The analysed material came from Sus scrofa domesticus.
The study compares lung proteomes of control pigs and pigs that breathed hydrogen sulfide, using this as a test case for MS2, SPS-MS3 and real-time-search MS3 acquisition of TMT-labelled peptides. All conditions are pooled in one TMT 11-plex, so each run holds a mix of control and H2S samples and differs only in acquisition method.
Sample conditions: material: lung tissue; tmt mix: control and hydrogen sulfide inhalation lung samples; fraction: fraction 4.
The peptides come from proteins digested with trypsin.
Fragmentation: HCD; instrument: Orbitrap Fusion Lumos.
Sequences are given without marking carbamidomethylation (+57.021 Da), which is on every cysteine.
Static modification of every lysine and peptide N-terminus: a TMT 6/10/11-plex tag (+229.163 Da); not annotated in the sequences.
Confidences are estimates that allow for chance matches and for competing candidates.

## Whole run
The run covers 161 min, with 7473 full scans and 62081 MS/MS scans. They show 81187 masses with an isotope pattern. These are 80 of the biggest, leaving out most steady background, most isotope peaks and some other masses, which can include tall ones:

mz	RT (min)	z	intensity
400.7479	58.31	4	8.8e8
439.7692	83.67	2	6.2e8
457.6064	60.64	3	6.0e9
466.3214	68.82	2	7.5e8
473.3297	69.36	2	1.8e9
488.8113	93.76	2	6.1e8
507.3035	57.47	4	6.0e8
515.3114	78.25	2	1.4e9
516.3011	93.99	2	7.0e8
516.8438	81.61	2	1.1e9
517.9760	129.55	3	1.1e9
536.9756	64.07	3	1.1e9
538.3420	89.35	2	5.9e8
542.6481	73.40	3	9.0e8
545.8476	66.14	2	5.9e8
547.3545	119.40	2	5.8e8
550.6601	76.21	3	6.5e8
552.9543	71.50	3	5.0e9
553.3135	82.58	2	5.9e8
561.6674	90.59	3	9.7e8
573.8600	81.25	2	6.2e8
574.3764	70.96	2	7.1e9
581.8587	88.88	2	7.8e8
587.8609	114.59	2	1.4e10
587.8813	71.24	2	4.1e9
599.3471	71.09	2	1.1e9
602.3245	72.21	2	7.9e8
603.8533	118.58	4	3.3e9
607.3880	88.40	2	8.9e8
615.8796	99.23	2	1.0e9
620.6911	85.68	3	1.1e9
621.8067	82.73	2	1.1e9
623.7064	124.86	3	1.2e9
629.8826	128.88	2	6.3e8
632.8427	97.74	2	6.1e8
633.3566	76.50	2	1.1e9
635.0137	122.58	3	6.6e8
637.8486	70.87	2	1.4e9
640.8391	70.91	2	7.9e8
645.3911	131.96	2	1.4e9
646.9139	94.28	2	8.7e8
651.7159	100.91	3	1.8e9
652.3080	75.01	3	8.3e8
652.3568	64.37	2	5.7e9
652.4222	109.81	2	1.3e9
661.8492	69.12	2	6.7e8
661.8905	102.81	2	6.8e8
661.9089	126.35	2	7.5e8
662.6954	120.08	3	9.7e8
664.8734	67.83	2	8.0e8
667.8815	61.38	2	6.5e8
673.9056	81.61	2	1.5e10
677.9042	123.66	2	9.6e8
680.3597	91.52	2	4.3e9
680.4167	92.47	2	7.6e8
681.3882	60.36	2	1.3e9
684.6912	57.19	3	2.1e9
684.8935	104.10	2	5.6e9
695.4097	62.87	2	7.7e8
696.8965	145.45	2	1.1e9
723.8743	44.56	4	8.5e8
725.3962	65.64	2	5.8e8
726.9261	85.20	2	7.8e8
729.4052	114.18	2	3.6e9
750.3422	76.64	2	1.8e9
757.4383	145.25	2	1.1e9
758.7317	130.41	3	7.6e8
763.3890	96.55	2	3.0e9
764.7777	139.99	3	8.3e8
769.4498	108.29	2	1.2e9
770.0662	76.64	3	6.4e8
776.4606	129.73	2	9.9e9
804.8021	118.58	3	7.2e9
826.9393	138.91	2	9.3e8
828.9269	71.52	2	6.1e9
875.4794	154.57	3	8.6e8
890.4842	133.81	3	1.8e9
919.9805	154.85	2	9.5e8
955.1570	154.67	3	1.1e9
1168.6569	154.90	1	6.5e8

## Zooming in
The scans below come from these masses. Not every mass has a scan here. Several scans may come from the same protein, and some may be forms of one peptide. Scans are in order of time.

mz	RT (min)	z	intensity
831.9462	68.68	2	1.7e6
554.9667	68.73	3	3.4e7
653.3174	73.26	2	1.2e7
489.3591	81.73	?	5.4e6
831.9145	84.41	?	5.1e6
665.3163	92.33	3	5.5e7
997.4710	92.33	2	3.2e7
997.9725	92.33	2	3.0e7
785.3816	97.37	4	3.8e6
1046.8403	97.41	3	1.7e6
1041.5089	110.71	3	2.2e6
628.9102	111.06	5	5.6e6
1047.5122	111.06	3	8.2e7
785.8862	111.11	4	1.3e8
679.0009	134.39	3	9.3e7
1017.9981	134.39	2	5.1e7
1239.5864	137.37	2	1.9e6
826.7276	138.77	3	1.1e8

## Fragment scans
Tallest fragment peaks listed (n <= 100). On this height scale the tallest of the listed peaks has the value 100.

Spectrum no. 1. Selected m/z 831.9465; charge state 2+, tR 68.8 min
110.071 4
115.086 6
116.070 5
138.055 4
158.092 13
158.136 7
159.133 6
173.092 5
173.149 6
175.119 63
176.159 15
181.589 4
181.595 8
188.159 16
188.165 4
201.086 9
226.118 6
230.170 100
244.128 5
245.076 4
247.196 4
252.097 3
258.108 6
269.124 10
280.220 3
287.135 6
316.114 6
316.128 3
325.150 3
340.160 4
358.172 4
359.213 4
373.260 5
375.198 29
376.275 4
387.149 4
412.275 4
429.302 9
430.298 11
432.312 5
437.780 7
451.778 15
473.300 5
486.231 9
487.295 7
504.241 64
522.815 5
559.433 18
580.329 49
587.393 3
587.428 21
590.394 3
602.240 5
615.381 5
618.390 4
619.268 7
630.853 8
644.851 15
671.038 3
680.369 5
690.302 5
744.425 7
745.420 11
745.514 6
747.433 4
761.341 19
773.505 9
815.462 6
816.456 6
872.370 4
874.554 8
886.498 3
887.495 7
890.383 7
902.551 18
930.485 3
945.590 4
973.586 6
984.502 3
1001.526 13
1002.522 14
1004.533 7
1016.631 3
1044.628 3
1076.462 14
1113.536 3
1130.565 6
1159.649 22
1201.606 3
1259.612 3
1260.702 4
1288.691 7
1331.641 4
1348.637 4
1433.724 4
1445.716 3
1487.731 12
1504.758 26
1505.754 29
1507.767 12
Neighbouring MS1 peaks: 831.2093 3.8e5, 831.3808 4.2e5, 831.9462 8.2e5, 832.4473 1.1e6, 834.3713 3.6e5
Annotation: 158.09 y1-NH3, 173.09 internal EA-CO, 175.12 y1, 201.09 internal EA, 230.17 cleaved tag, 245.08 internal DE, 258.11 internal AAD, 287.14 y2-NH3, 316.11 internal ADE, 316.13 internal WE, 358.17 y3-NH3, 375.20 y3, 387.15 internal EAAD, 486.23 y4-H2O, 504.24 y4, 522.82 b5²⁺, 559.43 a1, 580.33 b6²⁺, 587.43 b1, 602.24 y5-NH3, 619.27 y5, 644.85 b7²⁺, 680.37 b8²⁺, 690.30 y6, 745.51 a2, 761.34 y7, 773.51 b2, 872.37 y8-H2O, 874.55 a3, 890.38 y8, 902.55 b3, 945.59 a4, 973.59 b4, 1016.63 a5, 1044.63 b5, 1076.46 y9, 1159.65 b6, 1260.70 a7, 1288.69 b7
Suggested sequence: KWEAADEAER
Probability correct: 0.99
From: MHC class I antigen (PD14, O19245)

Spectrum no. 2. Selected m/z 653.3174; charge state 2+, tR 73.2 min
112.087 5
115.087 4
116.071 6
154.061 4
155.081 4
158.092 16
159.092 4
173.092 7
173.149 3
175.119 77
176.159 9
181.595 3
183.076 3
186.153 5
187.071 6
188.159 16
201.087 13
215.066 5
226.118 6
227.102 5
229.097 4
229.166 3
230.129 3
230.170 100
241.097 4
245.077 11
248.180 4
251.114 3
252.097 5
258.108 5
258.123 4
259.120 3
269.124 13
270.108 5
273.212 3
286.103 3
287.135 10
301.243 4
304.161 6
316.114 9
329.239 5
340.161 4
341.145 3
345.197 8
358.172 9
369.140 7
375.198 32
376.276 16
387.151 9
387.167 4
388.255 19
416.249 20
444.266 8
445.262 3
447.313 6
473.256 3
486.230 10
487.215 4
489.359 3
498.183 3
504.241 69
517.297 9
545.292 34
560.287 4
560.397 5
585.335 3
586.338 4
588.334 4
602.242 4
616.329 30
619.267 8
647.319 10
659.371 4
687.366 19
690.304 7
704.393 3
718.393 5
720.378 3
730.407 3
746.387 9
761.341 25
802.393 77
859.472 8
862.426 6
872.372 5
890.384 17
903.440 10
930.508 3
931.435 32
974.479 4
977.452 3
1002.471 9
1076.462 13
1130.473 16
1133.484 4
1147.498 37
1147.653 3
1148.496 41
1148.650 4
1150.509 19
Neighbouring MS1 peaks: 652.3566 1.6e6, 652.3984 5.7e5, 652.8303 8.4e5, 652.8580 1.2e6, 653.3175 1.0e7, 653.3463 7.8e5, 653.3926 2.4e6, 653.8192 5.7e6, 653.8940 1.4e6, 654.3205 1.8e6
Compared with scan 1, the neutral mass is about 357.26 Da lighter. Shared peaks include that scan's y1, y3, y4, y5, y6, y7 and y8. Shifted by that mass: that scan's b2 to 416.25 (b1 here), b3 to 545.29 (b2 here), b4 to 616.33 (b3 here), b5 to 687.37 (b4 here), b6 to 802.39 (b5 here).
Annotation: 112.09 immonium R-NH3, 158.09 y1-NH3, 159.09 immonium W, 173.09 internal EA-CO, 175.12 y1, 183.08 internal EA-H2O, 187.07 internal AD, 201.09 internal EA, 230.17 cleaved tag, 245.08 internal DE, 258.11 internal AAD, 287.14 y2-NH3, 304.16 y2, 316.11 internal ADE, 358.17 y3-NH3, 375.20 y3, 387.15 internal EAAD, 388.26 a1, 416.25 b1, 486.23 y4-H2O, 487.22 y4-NH3, 504.24 y4, 517.30 a2, 545.29 b2, 588.33 a3, 602.24 y5-NH3, 616.33 b3, 619.27 y5, 659.37 a4, 687.37 b4, 690.30 y6, 761.34 y7, 802.39 b5, 872.37 y8-H2O, 890.38 y8, 903.44 a6, 931.44 b6, 974.48 a7, 1002.47 b7
Suggested sequence: WEAADEAER
Probability correct: 0.99
From: MHC class I antigen (PD14, O19245)
Probable co-eluting peptide: DQSSVLAK, charge 2, m/z 653.39; its peaks: 376.28 y1, 447.31 y2, 473.26 b2, 560.29 b3, 560.40 y3, 647.32 b4, 746.39 b5, 859.47 b6, 930.51 b7

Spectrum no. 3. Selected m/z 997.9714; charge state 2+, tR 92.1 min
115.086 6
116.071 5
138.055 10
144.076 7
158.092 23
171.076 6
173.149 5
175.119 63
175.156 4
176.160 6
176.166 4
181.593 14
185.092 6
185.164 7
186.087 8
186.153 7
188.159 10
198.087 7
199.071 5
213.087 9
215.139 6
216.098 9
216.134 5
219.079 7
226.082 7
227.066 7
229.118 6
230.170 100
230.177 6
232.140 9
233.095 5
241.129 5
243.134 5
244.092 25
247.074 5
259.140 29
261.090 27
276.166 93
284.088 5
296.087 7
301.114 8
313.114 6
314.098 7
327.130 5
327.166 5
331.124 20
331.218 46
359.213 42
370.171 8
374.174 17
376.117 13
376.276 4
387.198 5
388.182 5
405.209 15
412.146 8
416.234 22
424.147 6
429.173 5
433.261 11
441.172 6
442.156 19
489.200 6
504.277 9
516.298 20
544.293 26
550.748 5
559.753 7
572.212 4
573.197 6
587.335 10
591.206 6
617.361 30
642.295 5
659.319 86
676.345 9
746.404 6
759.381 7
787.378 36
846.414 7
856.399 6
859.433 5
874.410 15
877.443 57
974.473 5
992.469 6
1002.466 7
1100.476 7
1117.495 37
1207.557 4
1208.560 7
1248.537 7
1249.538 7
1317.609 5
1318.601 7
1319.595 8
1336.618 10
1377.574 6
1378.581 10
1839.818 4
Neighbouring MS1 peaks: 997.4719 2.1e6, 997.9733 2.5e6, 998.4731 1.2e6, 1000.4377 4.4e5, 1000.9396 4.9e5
Annotation: 158.09 y1-NH3, 175.12 y1, 186.09 internal GQ, 198.09 internal QS-H2O, 215.14 internal EL-CO, 216.10 internal QS, 219.08 internal DM-CO, 229.12 internal VE, 230.17 cleaved tag, 233.10 internal ME-CO, 243.13 internal EL, 244.09 internal QD, 247.07 internal DM, 259.14 y2-NH3, 261.09 internal ME, 276.17 y2, 301.11 internal GQD, 313.11 internal DQS-H2O, 331.12 internal DQS, 331.22 a1, 359.21 b1, 374.17 internal MEL, 376.12 internal DME, 387.20 y3-H2O, 388.18 y3-NH3, 405.21 y3, 416.23 b2, 429.17 internal GQDQ, 489.20 internal DMEL, 504.28 y4, 516.30 a3, 544.29 b3, 617.36 y5, 642.30 b4-NH3, 659.32 b4, 746.40 y6, 759.38 a5, 787.38 b5, 846.41 a6, 856.40 b6-H2O, 859.43 y7-H2O, 874.41 b6, 877.44 y7, 974.47 a7, 992.47 y8, 1002.47 b7, 1100.48 b8-NH3, 1117.50 b8, 1207.56 y10, 1208.56 y10+i, 1248.54 b9, 1249.54 b9+i, 1317.61 y11-H2O, 1318.60 y11-NH3, 1319.60 y11-NH3+i, 1377.57 b10, 1378.58 b10+i
Suggested sequence: EGQDQSQDMELVETR picked at isotope +1
Probability correct: 0.99
From: MHC class I antigen (PD14, O19245)

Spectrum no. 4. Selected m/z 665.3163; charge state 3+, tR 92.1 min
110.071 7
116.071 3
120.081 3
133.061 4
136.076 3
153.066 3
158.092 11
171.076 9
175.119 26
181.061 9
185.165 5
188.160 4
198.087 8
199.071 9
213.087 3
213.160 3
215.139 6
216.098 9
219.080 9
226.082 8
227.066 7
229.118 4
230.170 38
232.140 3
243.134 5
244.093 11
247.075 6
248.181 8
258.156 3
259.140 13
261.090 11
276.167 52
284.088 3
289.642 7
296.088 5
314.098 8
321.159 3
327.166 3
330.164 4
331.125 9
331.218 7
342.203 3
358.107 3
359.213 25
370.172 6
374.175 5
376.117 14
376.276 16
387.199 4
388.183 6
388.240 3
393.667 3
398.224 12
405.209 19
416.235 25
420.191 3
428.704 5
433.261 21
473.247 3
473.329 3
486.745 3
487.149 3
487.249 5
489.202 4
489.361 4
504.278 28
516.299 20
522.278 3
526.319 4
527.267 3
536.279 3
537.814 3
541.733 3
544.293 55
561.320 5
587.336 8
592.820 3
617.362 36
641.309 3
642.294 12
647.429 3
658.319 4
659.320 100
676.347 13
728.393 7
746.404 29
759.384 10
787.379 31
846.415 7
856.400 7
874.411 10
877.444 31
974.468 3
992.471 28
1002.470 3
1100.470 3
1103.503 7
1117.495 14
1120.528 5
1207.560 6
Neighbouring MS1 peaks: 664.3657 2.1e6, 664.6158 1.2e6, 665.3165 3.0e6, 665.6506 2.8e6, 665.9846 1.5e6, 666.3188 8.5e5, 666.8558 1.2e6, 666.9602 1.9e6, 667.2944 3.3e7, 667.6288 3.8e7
Annotation: 158.09 y1-NH3, 175.12 y1, 185.17 internal LV-CO, 198.09 internal QS-H2O, 213.16 internal LV, 215.14 internal EL-CO, 216.10 internal QS, 219.08 internal DM-CO, 229.12 internal VE, 230.17 cleaved tag, 243.13 internal EL, 244.09 internal QD, 247.08 internal DM, 258.16 y2-H2O, 259.14 y2-NH3, 261.09 internal ME, 276.17 y2, 330.16 internal VET, 331.13 internal DQS, 331.22 a1, 342.20 internal ELV, 358.11 internal DME-H2O, 359.21 b1, 374.18 internal MEL, 376.12 internal DME, 387.20 y3-H2O, 388.18 y3-NH3, 388.24 a2, 398.22 b2-H2O, 405.21 y3, 416.24 b2, 487.25 y4-NH3, 489.20 internal DMEL, 504.28 y4, 516.30 a3, 527.27 b3-NH3, 544.29 b3, 617.36 y5, 641.31 b4-H2O, 642.29 b4-NH3, 659.32 b4, 728.39 y6-H2O, 746.40 y6, 759.38 a5, 787.38 b5, 846.42 a6, 856.40 b6-H2O, 874.41 b6, 877.44 y7, 974.47 y8-H2O, 992.47 y8, 1002.47 b7, 1100.47 b8-NH3, 1103.50 y9-NH3, 1117.50 b8, 1120.53 y9, 1207.56 y10
Suggested sequence: EGQDQSQDMELVETR
Probability correct: 0.99
From: MHC class I antigen (PD14, O19245)

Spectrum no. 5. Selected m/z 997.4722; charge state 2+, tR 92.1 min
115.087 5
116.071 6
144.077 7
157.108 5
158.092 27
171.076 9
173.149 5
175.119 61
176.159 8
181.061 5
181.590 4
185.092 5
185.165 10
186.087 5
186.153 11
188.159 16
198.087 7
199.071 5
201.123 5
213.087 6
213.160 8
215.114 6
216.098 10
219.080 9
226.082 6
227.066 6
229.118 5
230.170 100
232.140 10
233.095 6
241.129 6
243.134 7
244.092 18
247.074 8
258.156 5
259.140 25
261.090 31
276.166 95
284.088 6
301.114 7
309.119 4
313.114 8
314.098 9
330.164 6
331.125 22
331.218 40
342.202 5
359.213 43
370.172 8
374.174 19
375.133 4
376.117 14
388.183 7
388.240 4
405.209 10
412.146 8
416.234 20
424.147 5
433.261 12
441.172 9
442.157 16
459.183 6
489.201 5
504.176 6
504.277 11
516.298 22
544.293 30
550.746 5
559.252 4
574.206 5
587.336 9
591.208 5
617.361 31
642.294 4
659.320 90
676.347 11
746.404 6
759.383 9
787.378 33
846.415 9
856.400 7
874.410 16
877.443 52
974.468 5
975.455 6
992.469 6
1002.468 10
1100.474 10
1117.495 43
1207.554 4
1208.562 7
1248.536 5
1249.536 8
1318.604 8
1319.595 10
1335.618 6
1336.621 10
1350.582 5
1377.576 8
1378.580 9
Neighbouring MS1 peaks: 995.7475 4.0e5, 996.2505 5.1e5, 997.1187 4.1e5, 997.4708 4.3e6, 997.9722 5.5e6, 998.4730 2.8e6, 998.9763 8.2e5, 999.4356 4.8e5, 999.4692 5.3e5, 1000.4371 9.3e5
The same neutral mass as scan 4, in a different charge state and at about the same time. Shared peaks include that scan's y2, y3, y4, y5, y6, y7, y8 and y10.
Annotation: 157.11 y1-H2O, 158.09 y1-NH3, 175.12 y1, 185.17 internal LV-CO, 186.09 internal GQ, 198.09 internal QS-H2O, 201.12 internal VE-CO, 213.16 internal LV, 216.10 internal QS, 219.08 internal DM-CO, 229.12 internal VE, 230.17 cleaved tag, 233.10 internal ME-CO, 243.13 internal EL, 244.09 internal QD, 247.07 internal DM, 258.16 y2-H2O, 259.14 y2-NH3, 261.09 internal ME, 276.17 y2, 301.11 internal GQD, 313.11 internal DQS-H2O, 330.16 internal VET, 331.13 internal DQS, 331.22 a1, 342.20 internal ELV, 359.21 b1, 374.17 internal MEL, 375.13 internal QDM, 376.12 internal DME, 388.18 y3-NH3, 388.24 a2, 405.21 y3, 416.23 b2, 459.18 internal QDQS, 489.20 internal DMEL, 504.18 internal QDME, 504.28 y4, 516.30 a3, 544.29 b3, 617.36 y5, 642.29 b4-NH3, 659.32 b4, 746.40 y6, 759.38 a5, 787.38 b5, 846.42 a6, 856.40 b6-H2O, 874.41 b6, 877.44 y7, 974.47 y8-H2O, 992.47 y8, 1002.47 b7, 1100.47 b8-NH3, 1117.50 b8, 1207.55 y10, 1248.54 b9, 1318.60 y11-NH3, 1335.62 y11, 1377.58 b10, 1378.58 b10+i
Suggested sequence: EGQDQSQDMELVETR
Probability correct: 0.99
From: MHC class I antigen (PD14, O19245)

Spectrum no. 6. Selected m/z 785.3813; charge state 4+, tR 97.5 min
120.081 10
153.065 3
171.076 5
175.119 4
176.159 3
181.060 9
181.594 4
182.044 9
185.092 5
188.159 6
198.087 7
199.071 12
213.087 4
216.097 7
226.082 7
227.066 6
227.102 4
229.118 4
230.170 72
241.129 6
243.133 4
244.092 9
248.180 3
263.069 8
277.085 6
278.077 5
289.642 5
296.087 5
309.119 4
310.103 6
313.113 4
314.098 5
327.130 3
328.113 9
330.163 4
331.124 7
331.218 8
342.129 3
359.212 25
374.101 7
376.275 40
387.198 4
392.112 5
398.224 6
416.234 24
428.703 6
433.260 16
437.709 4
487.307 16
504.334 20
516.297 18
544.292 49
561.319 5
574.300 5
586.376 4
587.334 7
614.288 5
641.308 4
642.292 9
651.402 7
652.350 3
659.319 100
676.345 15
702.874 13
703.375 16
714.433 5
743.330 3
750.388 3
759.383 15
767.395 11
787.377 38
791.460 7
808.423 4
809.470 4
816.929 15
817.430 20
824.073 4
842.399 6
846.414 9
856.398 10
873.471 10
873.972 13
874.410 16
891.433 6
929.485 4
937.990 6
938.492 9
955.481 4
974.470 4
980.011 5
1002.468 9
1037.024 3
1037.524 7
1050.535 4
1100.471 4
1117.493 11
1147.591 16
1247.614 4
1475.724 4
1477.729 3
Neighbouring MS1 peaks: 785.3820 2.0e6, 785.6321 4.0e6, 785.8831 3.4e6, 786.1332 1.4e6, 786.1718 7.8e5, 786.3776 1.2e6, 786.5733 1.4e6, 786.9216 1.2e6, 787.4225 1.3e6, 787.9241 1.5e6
Relative to scan 5, this peptide measures about 1144.57 Da heavier. The peaks in common include scan 5's b1, b2, b3, b4, b5, b6, b7 and b8.
Annotation: 120.08 immonium F, 198.09 internal QS-H2O, 216.10 internal QS, 229.12 internal VE, 230.17 cleaved tag, 243.13 internal EL, 244.09 internal QD, 263.07 internal DM(ox), 277.09 internal M(ox)E, 313.11 internal DQS-H2O, 330.16 internal VET, 331.12 internal DQS, 331.22 a1, 359.21 b1, 374.10 internal DM(ox)E-H2O, 376.28 y1, 387.20 internal ETR, 392.11 internal DM(ox)E, 398.22 b2-H2O, 416.23 b2, 487.31 y2-NH3, 504.33 y2, 516.30 a3, 544.29 b3, 574.30 y9²⁺, 641.31 b4-H2O, 642.29 b4-NH3, 651.40 y3, 652.35 y10²⁺, 659.32 b4, 702.87 y11²⁺, 703.38 y11²⁺+i, 759.38 a5, 767.40 y12²⁺, 787.38 b5, 791.46 y5-H2O, 808.42 y13-NH3²⁺, 809.47 y5, 816.93 y13²⁺, 817.43 y13²⁺+i, 846.41 a6, 856.40 b6-H2O, 873.47 y14²⁺, 873.97 y14²⁺+i, 874.41 b6, 929.49 y15-NH3²⁺, 937.99 y15²⁺, 938.49 y15²⁺+i, 974.47 a7, 1002.47 b7, 1050.54 y8, 1100.47 b8-NH3, 1117.49 b8, 1147.59 y9
Suggested sequence: EGQDQSQDM(ox)ELVETRPS(-h2o)GDGTFQK
Probability correct: 0.55
Runners-up: EGQDQSQDM(ox)ELVETRPSGD(-h2o)GTFQK 0.25; EGQDQSQDM(ox)ELVETRPSGDGT(-h2o)FQK 0.05
The doubt is over which residue is modified.
From: MHC class I antigen (PD14, O19245)

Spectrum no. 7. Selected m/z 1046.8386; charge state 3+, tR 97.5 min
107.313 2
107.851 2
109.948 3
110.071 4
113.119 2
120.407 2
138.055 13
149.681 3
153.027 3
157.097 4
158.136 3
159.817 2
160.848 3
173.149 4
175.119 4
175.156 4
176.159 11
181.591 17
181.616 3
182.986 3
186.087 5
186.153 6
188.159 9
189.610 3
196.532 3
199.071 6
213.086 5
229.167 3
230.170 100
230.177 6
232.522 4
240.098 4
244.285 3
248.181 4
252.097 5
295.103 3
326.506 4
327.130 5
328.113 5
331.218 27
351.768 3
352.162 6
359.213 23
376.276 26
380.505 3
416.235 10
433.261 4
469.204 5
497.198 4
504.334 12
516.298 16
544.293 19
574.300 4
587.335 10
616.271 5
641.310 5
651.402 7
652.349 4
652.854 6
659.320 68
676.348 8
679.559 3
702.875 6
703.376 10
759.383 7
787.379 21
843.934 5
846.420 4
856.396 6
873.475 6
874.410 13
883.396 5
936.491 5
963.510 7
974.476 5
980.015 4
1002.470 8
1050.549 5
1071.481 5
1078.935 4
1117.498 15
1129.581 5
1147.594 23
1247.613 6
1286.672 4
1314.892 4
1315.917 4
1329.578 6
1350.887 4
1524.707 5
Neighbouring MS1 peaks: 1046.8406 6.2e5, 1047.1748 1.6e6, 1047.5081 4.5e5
Annotation: 186.09 internal GQ, 230.17 cleaved tag, 331.22 a1, 359.21 b1, 376.28 y1, 416.24 b2, 497.20 internal PSGDGT(-h2o), 504.33 y2, 516.30 a3, 544.29 b3, 574.30 y9²⁺, 641.31 b4-H2O, 651.40 y3, 652.35 y10²⁺, 652.85 y10²⁺+i, 659.32 b4, 702.88 y11²⁺, 703.38 y11²⁺+i, 759.38 a5, 787.38 b5, 846.42 a6, 856.40 b6-H2O, 873.48 y14²⁺, 874.41 b6, 963.51 y7, 974.48 a7, 1002.47 b7, 1050.55 y8, 1117.50 b8, 1129.58 y9-H2O, 1147.59 y9, 1286.67 y10-NH3, 1329.58 b10-CH4SO
Suggested sequence: EGQDQSQDM(ox)ELVETRPSGDGT(-h2o)FQK
Probability correct: 0.45
Runners-up: EGQDQSQDM(ox)ELVETRPSGD(-h2o)GTFQK 0.35; EGQDQSQDM(ox)ELVETRPS(-h2o)GDGTFQK 0.05
The doubt is over which residue is modified.
From: MHC class I antigen (PD14, O19245)

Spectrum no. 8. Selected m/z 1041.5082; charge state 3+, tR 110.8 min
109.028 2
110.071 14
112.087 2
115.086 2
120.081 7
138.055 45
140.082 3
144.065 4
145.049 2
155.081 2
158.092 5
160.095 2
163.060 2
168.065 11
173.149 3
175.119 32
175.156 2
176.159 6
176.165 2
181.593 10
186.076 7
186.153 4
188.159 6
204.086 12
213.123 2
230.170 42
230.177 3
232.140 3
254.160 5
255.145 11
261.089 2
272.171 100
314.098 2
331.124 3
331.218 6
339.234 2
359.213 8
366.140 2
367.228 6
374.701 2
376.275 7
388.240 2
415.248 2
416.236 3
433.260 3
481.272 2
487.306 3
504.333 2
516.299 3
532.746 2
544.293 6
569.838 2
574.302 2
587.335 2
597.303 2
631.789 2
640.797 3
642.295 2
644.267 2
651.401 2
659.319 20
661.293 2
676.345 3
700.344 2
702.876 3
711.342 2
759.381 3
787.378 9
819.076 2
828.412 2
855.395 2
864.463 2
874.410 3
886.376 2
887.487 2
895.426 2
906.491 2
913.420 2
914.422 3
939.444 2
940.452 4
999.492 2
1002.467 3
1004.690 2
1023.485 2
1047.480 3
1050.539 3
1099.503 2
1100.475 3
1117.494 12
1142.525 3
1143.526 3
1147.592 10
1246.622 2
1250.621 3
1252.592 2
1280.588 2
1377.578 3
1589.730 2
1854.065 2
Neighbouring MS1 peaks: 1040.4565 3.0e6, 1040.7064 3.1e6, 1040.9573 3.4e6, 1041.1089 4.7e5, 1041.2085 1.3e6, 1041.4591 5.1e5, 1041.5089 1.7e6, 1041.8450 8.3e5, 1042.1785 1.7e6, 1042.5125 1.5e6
Annotation: 112.09 immonium R-NH3, 120.08 immonium F, 230.17 cleaved tag, 331.12 internal DQS, 331.22 a1, 359.21 b1, 376.28 y1, 388.24 a2, 416.24 b2, 487.31 y2-NH3, 504.33 y2, 516.30 a3, 544.29 b3, 574.30 y9²⁺, 642.30 b4-NH3, 651.40 y3, 659.32 b4, 702.88 y11²⁺, 759.38 a5, 787.38 b5, 864.46 y14-H2O²⁺, 874.41 b6, 906.49 y6, 1002.47 b7, 1050.54 y8, 1100.48 b8-NH3, 1117.49 b8, 1147.59 y9, 1377.58 b10, 1589.73 b12
Suggested sequence: EGQDQSQDMELVETRPSGDGT(-h2o)FQK
Probability correct: 0.40
Runners-up: EGQDQSQDMELVETRPSGD(-h2o)GTFQK 0.30; EGQDQSQDMELVETRPS(-h2o)GDGTFQK 0.15
The doubt is over which residue is modified.
From: MHC class I antigen (PD14, O19245)

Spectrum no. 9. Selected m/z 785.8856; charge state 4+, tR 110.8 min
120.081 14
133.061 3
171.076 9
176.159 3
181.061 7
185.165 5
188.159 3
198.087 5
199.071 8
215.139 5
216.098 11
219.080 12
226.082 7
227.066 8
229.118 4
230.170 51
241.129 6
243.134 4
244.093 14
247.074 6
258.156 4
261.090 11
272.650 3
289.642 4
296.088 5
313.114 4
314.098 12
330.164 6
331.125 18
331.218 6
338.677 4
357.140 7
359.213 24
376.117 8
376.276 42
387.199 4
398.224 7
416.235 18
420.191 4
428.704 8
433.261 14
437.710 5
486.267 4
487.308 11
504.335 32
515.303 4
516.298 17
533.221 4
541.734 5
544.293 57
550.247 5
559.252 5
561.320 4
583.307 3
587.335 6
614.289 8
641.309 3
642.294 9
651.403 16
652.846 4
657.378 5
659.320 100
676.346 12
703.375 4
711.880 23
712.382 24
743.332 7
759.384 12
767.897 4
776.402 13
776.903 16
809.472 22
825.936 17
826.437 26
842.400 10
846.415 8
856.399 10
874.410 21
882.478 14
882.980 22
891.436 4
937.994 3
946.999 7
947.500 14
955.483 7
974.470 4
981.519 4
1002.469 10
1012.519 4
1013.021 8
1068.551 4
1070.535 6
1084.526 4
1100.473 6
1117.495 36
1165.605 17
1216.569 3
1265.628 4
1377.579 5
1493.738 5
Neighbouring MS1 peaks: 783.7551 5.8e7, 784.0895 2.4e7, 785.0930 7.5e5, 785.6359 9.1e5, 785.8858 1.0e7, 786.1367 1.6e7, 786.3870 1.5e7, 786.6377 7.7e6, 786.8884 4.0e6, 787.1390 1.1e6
Against scan 5, the neutral mass is about 1146.58 Da heavier. Recurring here: that scan's b1, b2, b3, b4, b6, b7, b8 and b10.
Annotation: 120.08 immonium F, 198.09 internal QS-H2O, 215.14 internal EL-CO, 216.10 internal QS, 219.08 internal DM-CO, 229.12 internal VE, 230.17 cleaved tag, 243.13 internal EL, 244.09 internal QD, 247.07 internal DM, 258.16 internal TR, 261.09 internal ME, 313.11 internal DQS-H2O, 330.16 internal VET, 331.13 internal DQS, 331.22 a1, 357.14 internal PSGD, 359.21 b1, 376.12 internal DME, 376.28 y1, 387.20 internal ETR, 398.22 b2-H2O, 416.24 b2, 486.27 internal VETR, 487.31 y2-NH3, 504.34 y2, 516.30 a3, 544.29 b3, 583.31 y9²⁺, 641.31 b4-H2O, 642.29 b4-NH3, 651.40 y3, 652.85 y10-NH3²⁺, 659.32 b4, 711.88 y11²⁺, 712.38 y11²⁺+i, 776.40 y12²⁺, 776.90 y12²⁺+i, 809.47 y5, 825.94 y13²⁺, 826.44 y13²⁺+i, 846.42 a6, 856.40 b6-H2O, 874.41 b6, 882.48 y14²⁺, 882.98 y14²⁺+i, 937.99 y15-H2O²⁺, 947.00 y15²⁺, 947.50 y15²⁺+i, 974.47 a7, 981.52 y7, 1002.47 b7, 1012.52 y16²⁺, 1013.02 y16²⁺+i, 1068.55 y8, 1100.47 b8-NH3, 1117.50 b8, 1165.61 y9, 1377.58 b10
Suggested sequence: EGQDQSQDMELVETRPSGDGTFQK
Probability correct: 0.99
From: MHC class I antigen (PD14, O19245)

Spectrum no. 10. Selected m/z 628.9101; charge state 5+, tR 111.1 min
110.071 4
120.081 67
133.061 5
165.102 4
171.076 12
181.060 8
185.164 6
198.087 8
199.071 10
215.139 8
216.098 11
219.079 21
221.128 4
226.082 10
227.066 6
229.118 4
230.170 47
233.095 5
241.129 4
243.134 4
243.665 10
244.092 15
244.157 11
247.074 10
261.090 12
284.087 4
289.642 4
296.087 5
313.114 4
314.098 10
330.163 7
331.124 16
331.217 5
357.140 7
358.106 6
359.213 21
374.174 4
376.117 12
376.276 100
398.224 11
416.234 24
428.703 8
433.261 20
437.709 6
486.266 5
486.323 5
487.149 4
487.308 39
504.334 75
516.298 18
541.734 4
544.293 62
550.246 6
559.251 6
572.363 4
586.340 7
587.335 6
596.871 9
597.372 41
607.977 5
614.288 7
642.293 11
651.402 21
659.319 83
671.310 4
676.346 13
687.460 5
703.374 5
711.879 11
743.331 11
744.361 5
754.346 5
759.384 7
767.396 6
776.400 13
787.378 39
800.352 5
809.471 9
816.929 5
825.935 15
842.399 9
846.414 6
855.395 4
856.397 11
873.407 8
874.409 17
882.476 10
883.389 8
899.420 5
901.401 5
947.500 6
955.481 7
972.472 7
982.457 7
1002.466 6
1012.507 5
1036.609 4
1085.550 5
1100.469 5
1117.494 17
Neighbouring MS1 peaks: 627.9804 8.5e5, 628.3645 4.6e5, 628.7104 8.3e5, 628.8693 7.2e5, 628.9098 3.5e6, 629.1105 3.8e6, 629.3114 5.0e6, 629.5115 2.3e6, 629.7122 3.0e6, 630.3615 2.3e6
Same neutral mass as scan 9, in a different charge state and at about the same time. The peaks in common include scan 9's y1, y2, y3, y5, y11²⁺, y12²⁺, y13²⁺ and y14²⁺.
Annotation: 120.08 immonium F, 198.09 internal QS-H2O, 215.14 internal EL-CO, 216.10 internal QS, 219.08 internal DM-CO, 229.12 internal VE, 230.17 cleaved tag, 233.10 internal ME-CO, 243.13 internal EL, 244.09 internal QD, 244.16 y2-NH3²⁺, 247.07 internal DM, 261.09 internal ME, 313.11 internal DQS-H2O, 330.16 internal VET, 331.12 internal DQS, 331.22 a1, 357.14 internal PSGD, 358.11 internal DME-H2O, 359.21 b1, 374.17 internal MEL, 376.12 internal DME, 376.28 y1, 398.22 b2-H2O, 416.23 b2, 486.27 internal VETR, 486.32 y2-H2O, 487.31 y2-NH3, 504.33 y2, 516.30 a3, 544.29 b3, 642.29 b4-NH3, 651.40 y3, 659.32 b4, 703.37 y11-NH3²⁺, 711.88 y11²⁺, 759.38 a5, 767.40 y12-H2O²⁺, 776.40 y12²⁺, 787.38 b5, 809.47 y5, 816.93 y13-H2O²⁺, 825.94 y13²⁺, 846.41 a6, 856.40 b6-H2O, 874.41 b6, 882.48 y14²⁺, 1002.47 b7, 1100.47 b8-NH3, 1117.49 b8
Suggested sequence: EGQDQSQDMELVETRPSGDGTFQK
Probability correct: 0.99
From: MHC class I antigen (PD14, O19245)

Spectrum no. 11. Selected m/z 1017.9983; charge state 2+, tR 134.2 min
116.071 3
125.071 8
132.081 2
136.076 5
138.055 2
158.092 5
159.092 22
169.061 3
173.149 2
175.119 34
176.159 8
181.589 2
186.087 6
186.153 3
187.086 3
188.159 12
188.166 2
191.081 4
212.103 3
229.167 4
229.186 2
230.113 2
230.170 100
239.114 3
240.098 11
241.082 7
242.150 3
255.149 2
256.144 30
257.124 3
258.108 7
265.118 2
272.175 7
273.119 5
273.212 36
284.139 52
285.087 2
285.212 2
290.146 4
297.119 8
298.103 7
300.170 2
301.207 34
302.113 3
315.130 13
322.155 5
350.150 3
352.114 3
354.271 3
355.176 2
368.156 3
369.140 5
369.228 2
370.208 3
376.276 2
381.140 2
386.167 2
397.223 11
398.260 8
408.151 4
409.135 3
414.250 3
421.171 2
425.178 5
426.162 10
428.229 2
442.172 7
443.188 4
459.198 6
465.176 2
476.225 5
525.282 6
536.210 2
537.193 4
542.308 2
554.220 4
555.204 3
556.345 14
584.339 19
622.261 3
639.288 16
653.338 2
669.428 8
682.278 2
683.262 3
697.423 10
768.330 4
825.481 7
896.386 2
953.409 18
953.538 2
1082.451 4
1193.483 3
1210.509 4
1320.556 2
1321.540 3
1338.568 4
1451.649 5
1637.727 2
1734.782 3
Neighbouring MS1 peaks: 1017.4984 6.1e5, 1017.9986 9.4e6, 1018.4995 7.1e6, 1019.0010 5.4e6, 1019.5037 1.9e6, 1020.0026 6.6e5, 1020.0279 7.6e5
Annotation: 136.08 immonium Y, 158.09 y1-NH3, 159.09 immonium W, 175.12 y1, 230.17 cleaved tag, 273.12 y2-NH3, 273.21 a1, 290.15 y2, 297.12 internal QEG-H2O, 301.21 b1, 315.13 internal QEG, 368.16 internal QQE-H2O, 370.21 internal IQQ, 386.17 internal QQE, 397.22 internal PWI, 398.26 b2, 421.17 internal QEY, 428.23 internal WIQ, 443.19 internal QQEG, 459.20 y3-NH3, 465.18 internal YWD, 476.23 y3, 525.28 internal PWIQ, 556.35 a3, 584.34 b3, 622.26 y4-NH3, 639.29 y4, 653.34 internal PWIQQ, 669.43 a4, 697.42 b4, 768.33 y5, 825.48 b5, 896.39 y6, 953.41 y7, 953.54 b6, 1082.45 y8, 1193.48 y9-NH3, 1210.51 y9, 1320.56 y10-H2O, 1321.54 y10-NH3, 1338.57 y10, 1451.65 y11, 1637.73 y12, 1734.78 y13
Suggested sequence: APWIQQEGQEYWDR
Probability correct: 0.99
From: MHC class I antigen (PD14, O19245)

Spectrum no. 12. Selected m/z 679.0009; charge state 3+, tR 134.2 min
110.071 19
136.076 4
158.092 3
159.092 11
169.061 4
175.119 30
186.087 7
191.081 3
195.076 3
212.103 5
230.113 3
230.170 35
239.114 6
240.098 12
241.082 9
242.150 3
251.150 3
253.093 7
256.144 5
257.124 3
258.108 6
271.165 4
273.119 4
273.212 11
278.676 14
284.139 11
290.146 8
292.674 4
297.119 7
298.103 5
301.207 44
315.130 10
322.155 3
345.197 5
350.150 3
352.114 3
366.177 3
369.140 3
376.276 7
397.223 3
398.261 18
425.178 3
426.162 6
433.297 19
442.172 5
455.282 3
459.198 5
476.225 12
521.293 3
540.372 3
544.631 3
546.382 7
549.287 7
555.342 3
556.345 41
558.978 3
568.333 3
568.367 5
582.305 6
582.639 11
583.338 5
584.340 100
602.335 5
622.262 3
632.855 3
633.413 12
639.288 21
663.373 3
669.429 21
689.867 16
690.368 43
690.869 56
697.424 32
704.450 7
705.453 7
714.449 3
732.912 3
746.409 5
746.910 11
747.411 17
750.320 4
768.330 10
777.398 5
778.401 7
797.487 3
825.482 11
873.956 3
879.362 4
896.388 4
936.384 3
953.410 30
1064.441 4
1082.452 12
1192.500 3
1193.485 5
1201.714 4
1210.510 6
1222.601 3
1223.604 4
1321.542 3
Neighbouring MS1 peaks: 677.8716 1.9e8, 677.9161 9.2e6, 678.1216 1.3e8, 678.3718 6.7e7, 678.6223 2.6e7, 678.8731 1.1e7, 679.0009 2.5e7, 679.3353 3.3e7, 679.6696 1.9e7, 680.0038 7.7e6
Same neutral mass as scan 11, in a different charge state and at about the same time. Shared peaks include that scan's y2, y3, y4, y5, y6, y7, y8 and y9.
Annotation: 136.08 immonium Y, 158.09 y1-NH3, 159.09 immonium W, 175.12 y1, 186.09 internal GQ, 230.11 internal QE-CO, 230.17 cleaved tag, 240.10 internal QE-H2O, 242.15 internal IQ, 256.14 internal PW-CO, 257.12 internal QQ, 258.11 internal QE, 273.12 y2-NH3, 273.21 a1, 284.14 internal PW, 290.15 y2, 297.12 internal QEG-H2O, 301.21 b1, 315.13 internal QEG, 322.16 internal YW-CO, 350.15 internal YW, 397.22 internal PWI, 398.26 b2, 459.20 y3-NH3, 476.23 y3, 556.35 a3, 584.34 b3, 622.26 y4-NH3, 639.29 y4, 669.43 a4, 697.42 b4, 750.32 y5-H2O, 768.33 y5, 797.49 a5, 825.48 b5, 879.36 y6-NH3, 896.39 y6, 936.38 y7-NH3, 953.41 y7, 1064.44 y8-H2O, 1082.45 y8, 1192.50 y9-H2O, 1193.49 y9-NH3, 1210.51 y9, 1321.54 y10-NH3
Suggested sequence: APWIQQEGQEYWDR
Probability correct: 0.99
From: MHC class I antigen (PD14, O19245)

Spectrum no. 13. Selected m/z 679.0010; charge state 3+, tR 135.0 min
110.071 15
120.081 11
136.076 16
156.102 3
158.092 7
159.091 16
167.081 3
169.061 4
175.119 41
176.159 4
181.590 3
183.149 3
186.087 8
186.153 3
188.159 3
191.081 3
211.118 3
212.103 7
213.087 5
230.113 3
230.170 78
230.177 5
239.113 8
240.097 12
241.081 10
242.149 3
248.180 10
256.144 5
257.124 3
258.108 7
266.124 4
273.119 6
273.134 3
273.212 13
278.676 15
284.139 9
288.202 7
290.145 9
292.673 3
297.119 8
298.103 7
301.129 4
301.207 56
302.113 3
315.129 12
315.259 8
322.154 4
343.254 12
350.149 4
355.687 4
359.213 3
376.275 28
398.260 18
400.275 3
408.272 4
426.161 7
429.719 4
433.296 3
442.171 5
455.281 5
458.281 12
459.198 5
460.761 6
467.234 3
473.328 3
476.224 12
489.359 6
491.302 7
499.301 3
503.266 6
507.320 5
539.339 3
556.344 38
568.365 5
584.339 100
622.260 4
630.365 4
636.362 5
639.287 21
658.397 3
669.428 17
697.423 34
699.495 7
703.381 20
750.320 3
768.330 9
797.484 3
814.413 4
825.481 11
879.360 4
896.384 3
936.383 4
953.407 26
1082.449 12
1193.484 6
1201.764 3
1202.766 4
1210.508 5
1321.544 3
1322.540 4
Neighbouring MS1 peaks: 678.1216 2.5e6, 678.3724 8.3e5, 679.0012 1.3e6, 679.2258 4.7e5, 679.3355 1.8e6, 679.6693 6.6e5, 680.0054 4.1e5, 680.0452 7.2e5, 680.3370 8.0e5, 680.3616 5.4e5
The same precursor as scan 12. Recurring here: that scan's y2, y3, y4, y5, y6, y7, y8 and y9.
Annotation: 136.08 immonium Y, 158.09 y1-NH3, 159.09 immonium W, 175.12 y1, 186.09 internal GQ, 230.11 internal QE-CO, 230.17 cleaved tag, 240.10 internal QE-H2O, 242.15 internal IQ, 256.14 internal PW-CO, 257.12 internal QQ, 258.11 internal QE, 273.12 y2-NH3, 273.21 a1, 284.14 internal PW, 290.15 y2, 297.12 internal QEG-H2O, 301.21 b1, 302.11 internal WD, 315.13 internal QEG, 322.15 internal YW-CO, 350.15 internal YW, 398.26 b2, 459.20 y3-NH3, 476.22 y3, 556.34 a3, 584.34 b3, 622.26 y4-NH3, 639.29 y4, 669.43 a4, 697.42 b4, 750.32 y5-H2O, 768.33 y5, 797.48 a5, 825.48 b5, 879.36 y6-NH3, 896.38 y6, 936.38 y7-NH3, 953.41 y7, 1082.45 y8, 1193.48 y9-NH3, 1210.51 y9, 1321.54 y10-NH3, 1322.54 y10-NH3+i
Suggested sequence: APWIQQEGQEYWDR
Probability correct: 0.99
From: MHC class I antigen (PD14, O19245)

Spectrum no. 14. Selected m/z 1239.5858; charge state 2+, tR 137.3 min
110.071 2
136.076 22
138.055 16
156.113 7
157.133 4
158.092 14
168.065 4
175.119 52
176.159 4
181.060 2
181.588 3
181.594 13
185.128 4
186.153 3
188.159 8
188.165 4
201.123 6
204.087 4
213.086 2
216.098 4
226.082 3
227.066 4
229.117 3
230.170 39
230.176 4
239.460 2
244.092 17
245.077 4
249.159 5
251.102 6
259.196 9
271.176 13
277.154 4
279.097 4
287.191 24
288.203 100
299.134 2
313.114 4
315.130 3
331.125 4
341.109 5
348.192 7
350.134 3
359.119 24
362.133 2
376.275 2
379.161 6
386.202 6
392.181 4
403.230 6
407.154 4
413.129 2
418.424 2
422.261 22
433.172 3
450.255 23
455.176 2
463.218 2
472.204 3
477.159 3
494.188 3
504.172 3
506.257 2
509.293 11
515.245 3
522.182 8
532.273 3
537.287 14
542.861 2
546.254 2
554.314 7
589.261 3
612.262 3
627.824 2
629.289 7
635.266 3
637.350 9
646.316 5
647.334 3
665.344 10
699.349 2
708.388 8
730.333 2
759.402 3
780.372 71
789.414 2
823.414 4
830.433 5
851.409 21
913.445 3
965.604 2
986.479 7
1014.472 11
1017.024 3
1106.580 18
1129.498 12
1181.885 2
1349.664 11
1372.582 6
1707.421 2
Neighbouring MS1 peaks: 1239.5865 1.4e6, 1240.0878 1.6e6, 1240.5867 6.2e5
Annotation: 136.08 immonium Y, 157.13 internal IA-CO, 158.09 y1-NH3, 175.12 y1, 185.13 internal IA, 201.12 internal DL-CO, 216.10 internal SQ, 227.07 internal ED-H2O, 229.12 internal DL, 230.17 cleaved tag, 244.09 internal QD, 245.08 internal ED, 249.16 internal YI-CO, 251.10 internal YS, 259.20 a1, 271.18 y2-NH3, 277.15 internal YI, 279.10 internal YD, 287.19 b1, 288.20 y2, 313.11 internal SQD-H2O, 315.13 internal QDA, 331.13 internal SQD, 341.11 internal NED-H2O, 348.19 internal YIA, 350.13 internal DAY, 359.12 internal NED, 379.16 internal YSQ, 386.20 y3-NH3, 392.18 internal DYI, 403.23 y3, 407.15 internal AYDG, 422.26 a2, 450.26 b2, 463.22 internal ADYI, 472.20 internal LNED, 494.19 internal YSQD, 509.29 a3, 515.25 y4-NH3, 532.27 y4, 537.29 b3, 629.29 y5-NH3, 637.35 a4, 646.32 y5, 647.33 b4-H2O, 665.34 b4, 759.40 y6, 780.37 b5, 823.41 a6, 830.43 y7, 851.41 b6, 986.48 a7, 1014.47 b7, 1106.58 y9, 1129.50 b8, 1349.66 y12, 1372.58 b11
Suggested sequence: GYSQDAYDGADYIALNEDLR
Probability correct: 0.50
Runners-up: GYSQDAYDGADYLALNEDLR 0.50
These differ only by I and L, which have the same mass.
From: MHC class I antigen (PD14, O19245)

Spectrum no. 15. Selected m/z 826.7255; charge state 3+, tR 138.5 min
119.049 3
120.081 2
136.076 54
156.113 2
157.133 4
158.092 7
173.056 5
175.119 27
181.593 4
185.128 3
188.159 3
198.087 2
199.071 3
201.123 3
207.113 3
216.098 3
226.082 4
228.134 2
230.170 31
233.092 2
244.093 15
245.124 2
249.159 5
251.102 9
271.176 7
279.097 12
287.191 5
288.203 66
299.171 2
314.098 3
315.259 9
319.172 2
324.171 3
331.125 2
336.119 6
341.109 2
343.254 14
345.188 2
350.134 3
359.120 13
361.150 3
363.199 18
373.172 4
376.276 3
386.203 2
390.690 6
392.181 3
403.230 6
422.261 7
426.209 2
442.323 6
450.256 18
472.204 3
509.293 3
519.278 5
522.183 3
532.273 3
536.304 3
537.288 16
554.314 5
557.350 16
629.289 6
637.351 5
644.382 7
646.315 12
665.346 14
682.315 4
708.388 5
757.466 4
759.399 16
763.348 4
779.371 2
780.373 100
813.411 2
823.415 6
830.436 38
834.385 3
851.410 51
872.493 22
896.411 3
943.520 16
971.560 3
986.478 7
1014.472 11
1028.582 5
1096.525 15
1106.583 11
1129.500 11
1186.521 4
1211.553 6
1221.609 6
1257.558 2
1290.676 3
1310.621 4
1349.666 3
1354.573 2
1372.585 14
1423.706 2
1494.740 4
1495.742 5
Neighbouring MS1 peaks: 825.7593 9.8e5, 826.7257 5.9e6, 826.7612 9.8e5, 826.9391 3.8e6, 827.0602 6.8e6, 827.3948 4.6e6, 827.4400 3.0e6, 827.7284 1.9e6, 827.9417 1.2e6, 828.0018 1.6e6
Annotation: 136.08 immonium Y, 157.13 internal IA-CO, 158.09 y1-NH3, 173.06 internal DG, 175.12 y1, 185.13 internal IA, 198.09 internal SQ-H2O, 216.10 internal SQ, 228.13 internal LN, 230.17 cleaved tag, 233.09 internal YS-H2O, 244.09 internal QD, 251.10 internal YS, 271.18 y2-NH3, 279.10 internal YD, 287.19 b1, 288.20 y2, 299.17 internal ALN, 331.13 internal SQD, 336.12 internal YDG, 341.11 internal NED-H2O, 350.13 internal DAY, 359.12 internal NED, 386.20 y3-NH3, 392.18 internal DYI, 403.23 y3, 422.26 a2, 450.26 b2, 472.20 internal LNED, 509.29 a3, 519.28 b3-H2O, 532.27 y4, 537.29 b3, 629.29 y5-NH3, 637.35 a4, 646.32 y5, 665.35 b4, 759.40 y6, 763.35 b5-NH3, 780.37 b5, 813.41 y7-NH3, 823.42 a6, 830.44 y7, 834.39 b6-NH3, 851.41 b6, 943.52 y8, 986.48 a7, 1014.47 b7, 1106.58 y9, 1129.50 b8, 1186.52 b9, 1221.61 y10, 1257.56 b10, 1349.67 y12, 1354.57 b11-H2O, 1372.59 b11
Suggested sequence: GYSQDAYDGADYIALNEDLR
Probability correct: 0.50
Runners-up: GYSQDAYDGADYLALNEDLR 0.50
These differ only by I and L, which have the same mass.
From: MHC class I antigen (PD14, O19245)
Probable co-eluting peptide: LVDSLDVGFDTSR, charge 2, m/z 826.94; its peaks: 363.20 y3, 442.32 b2, 557.35 b3, 644.38 b4, 682.32 y6, 757.47 b5, 872.49 b6, 896.41 y8, 971.56 b7, 1028.58 b8, 1096.53 y10, 1211.55 y11, 1290.68 b10, 1310.62 y12

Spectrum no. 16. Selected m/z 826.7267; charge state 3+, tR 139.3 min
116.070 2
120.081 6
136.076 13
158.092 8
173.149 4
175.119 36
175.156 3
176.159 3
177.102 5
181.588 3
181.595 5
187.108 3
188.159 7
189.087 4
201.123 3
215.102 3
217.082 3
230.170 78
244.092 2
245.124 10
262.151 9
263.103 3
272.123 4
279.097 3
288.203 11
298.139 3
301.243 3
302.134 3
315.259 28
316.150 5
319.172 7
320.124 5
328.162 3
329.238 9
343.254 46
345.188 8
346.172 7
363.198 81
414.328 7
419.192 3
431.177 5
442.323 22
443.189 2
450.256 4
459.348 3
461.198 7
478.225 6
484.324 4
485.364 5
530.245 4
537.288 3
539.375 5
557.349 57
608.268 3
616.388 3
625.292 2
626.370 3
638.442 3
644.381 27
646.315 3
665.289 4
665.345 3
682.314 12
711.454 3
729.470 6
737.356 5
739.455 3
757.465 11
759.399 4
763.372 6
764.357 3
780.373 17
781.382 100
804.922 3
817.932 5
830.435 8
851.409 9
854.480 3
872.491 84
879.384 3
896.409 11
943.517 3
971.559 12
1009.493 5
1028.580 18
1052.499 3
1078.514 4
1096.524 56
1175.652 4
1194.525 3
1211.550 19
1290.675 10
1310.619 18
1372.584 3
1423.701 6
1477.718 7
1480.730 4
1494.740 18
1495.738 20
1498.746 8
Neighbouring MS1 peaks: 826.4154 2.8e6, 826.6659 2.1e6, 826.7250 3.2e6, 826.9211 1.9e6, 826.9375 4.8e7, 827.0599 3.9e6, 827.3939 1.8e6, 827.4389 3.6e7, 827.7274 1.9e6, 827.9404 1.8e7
Annotation: 136.08 immonium Y, 158.09 y1-NH3, 175.12 y1, 230.17 cleaved tag, 288.20 y2, 450.26 b2, 537.29 b3, 646.32 y5, 665.35 b4, 759.40 y6, 780.37 b5, 830.44 y7, 851.41 b6, 943.52 y8, 1372.58 b11
Suggested sequence: GYSQDAYDGADYIALNEDLR
Probability correct: 0.45
Runners-up: GYSQDAYDGADYLALNEDLR 0.45
These differ only by I and L, which have the same mass.
From: MHC class I antigen (PD14, O19245)
Probable co-eluting peptide: LVDSLDVGFDTSR, charge 2, m/z 826.94; its peaks: 262.15 y2, 363.20 y3, 442.32 b2, 478.23 y4, 557.35 b3, 625.29 y5, 644.38 b4, 682.31 y6, 757.47 b5, 781.38 y7, 872.49 b6, 896.41 y8, 971.56 b7, 1009.49 y9, 1028.58 b8, 1096.52 y10, 1175.65 b9, 1211.55 y11, 1290.68 b10, 1310.62 y12

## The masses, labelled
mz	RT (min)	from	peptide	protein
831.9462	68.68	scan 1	KWEAADEAER	PD14
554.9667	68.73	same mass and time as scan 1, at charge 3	KWEAADEAER	PD14
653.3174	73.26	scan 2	WEAADEAER	PD14
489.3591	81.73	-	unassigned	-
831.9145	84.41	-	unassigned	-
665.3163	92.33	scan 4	EGQDQSQDMELVETR	PD14
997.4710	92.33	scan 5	EGQDQSQDMELVETR	PD14
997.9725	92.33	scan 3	EGQDQSQDMELVETR picked at isotope +1	PD14
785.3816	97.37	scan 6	EGQDQSQDM(ox)ELVETRPS(-h2o)GDGTFQK (site uncertain)	PD14
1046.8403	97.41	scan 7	EGQDQSQDM(ox)ELVETRPSGDGT(-h2o)FQK (site uncertain)	PD14
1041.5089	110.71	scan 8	EGQDQSQDMELVETRPSGDGT(-h2o)FQK (site uncertain)	PD14
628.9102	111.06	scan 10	EGQDQSQDMELVETRPSGDGTFQK	PD14
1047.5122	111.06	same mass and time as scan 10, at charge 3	EGQDQSQDMELVETRPSGDGTFQK	PD14
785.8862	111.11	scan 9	EGQDQSQDMELVETRPSGDGTFQK	PD14
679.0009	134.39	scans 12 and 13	APWIQQEGQEYWDR	PD14
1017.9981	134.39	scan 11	APWIQQEGQEYWDR	PD14
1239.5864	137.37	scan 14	GYSQDAYDGADYIALNEDLR (I or L uncertain)	PD14
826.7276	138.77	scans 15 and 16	GYSQDAYDGADYIALNEDLR (I or L uncertain)	PD14

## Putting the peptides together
- Scans 1, 2, 3, 4, 5, 6, 7, 8, 9, 10, 11, 12, 13, 14, 15 and 16: 6 peptides of MHC class I antigen (PD14, O19245). These scans cover residues 73-86, 136-155, 170-179 and 244-267 of its 364 residues.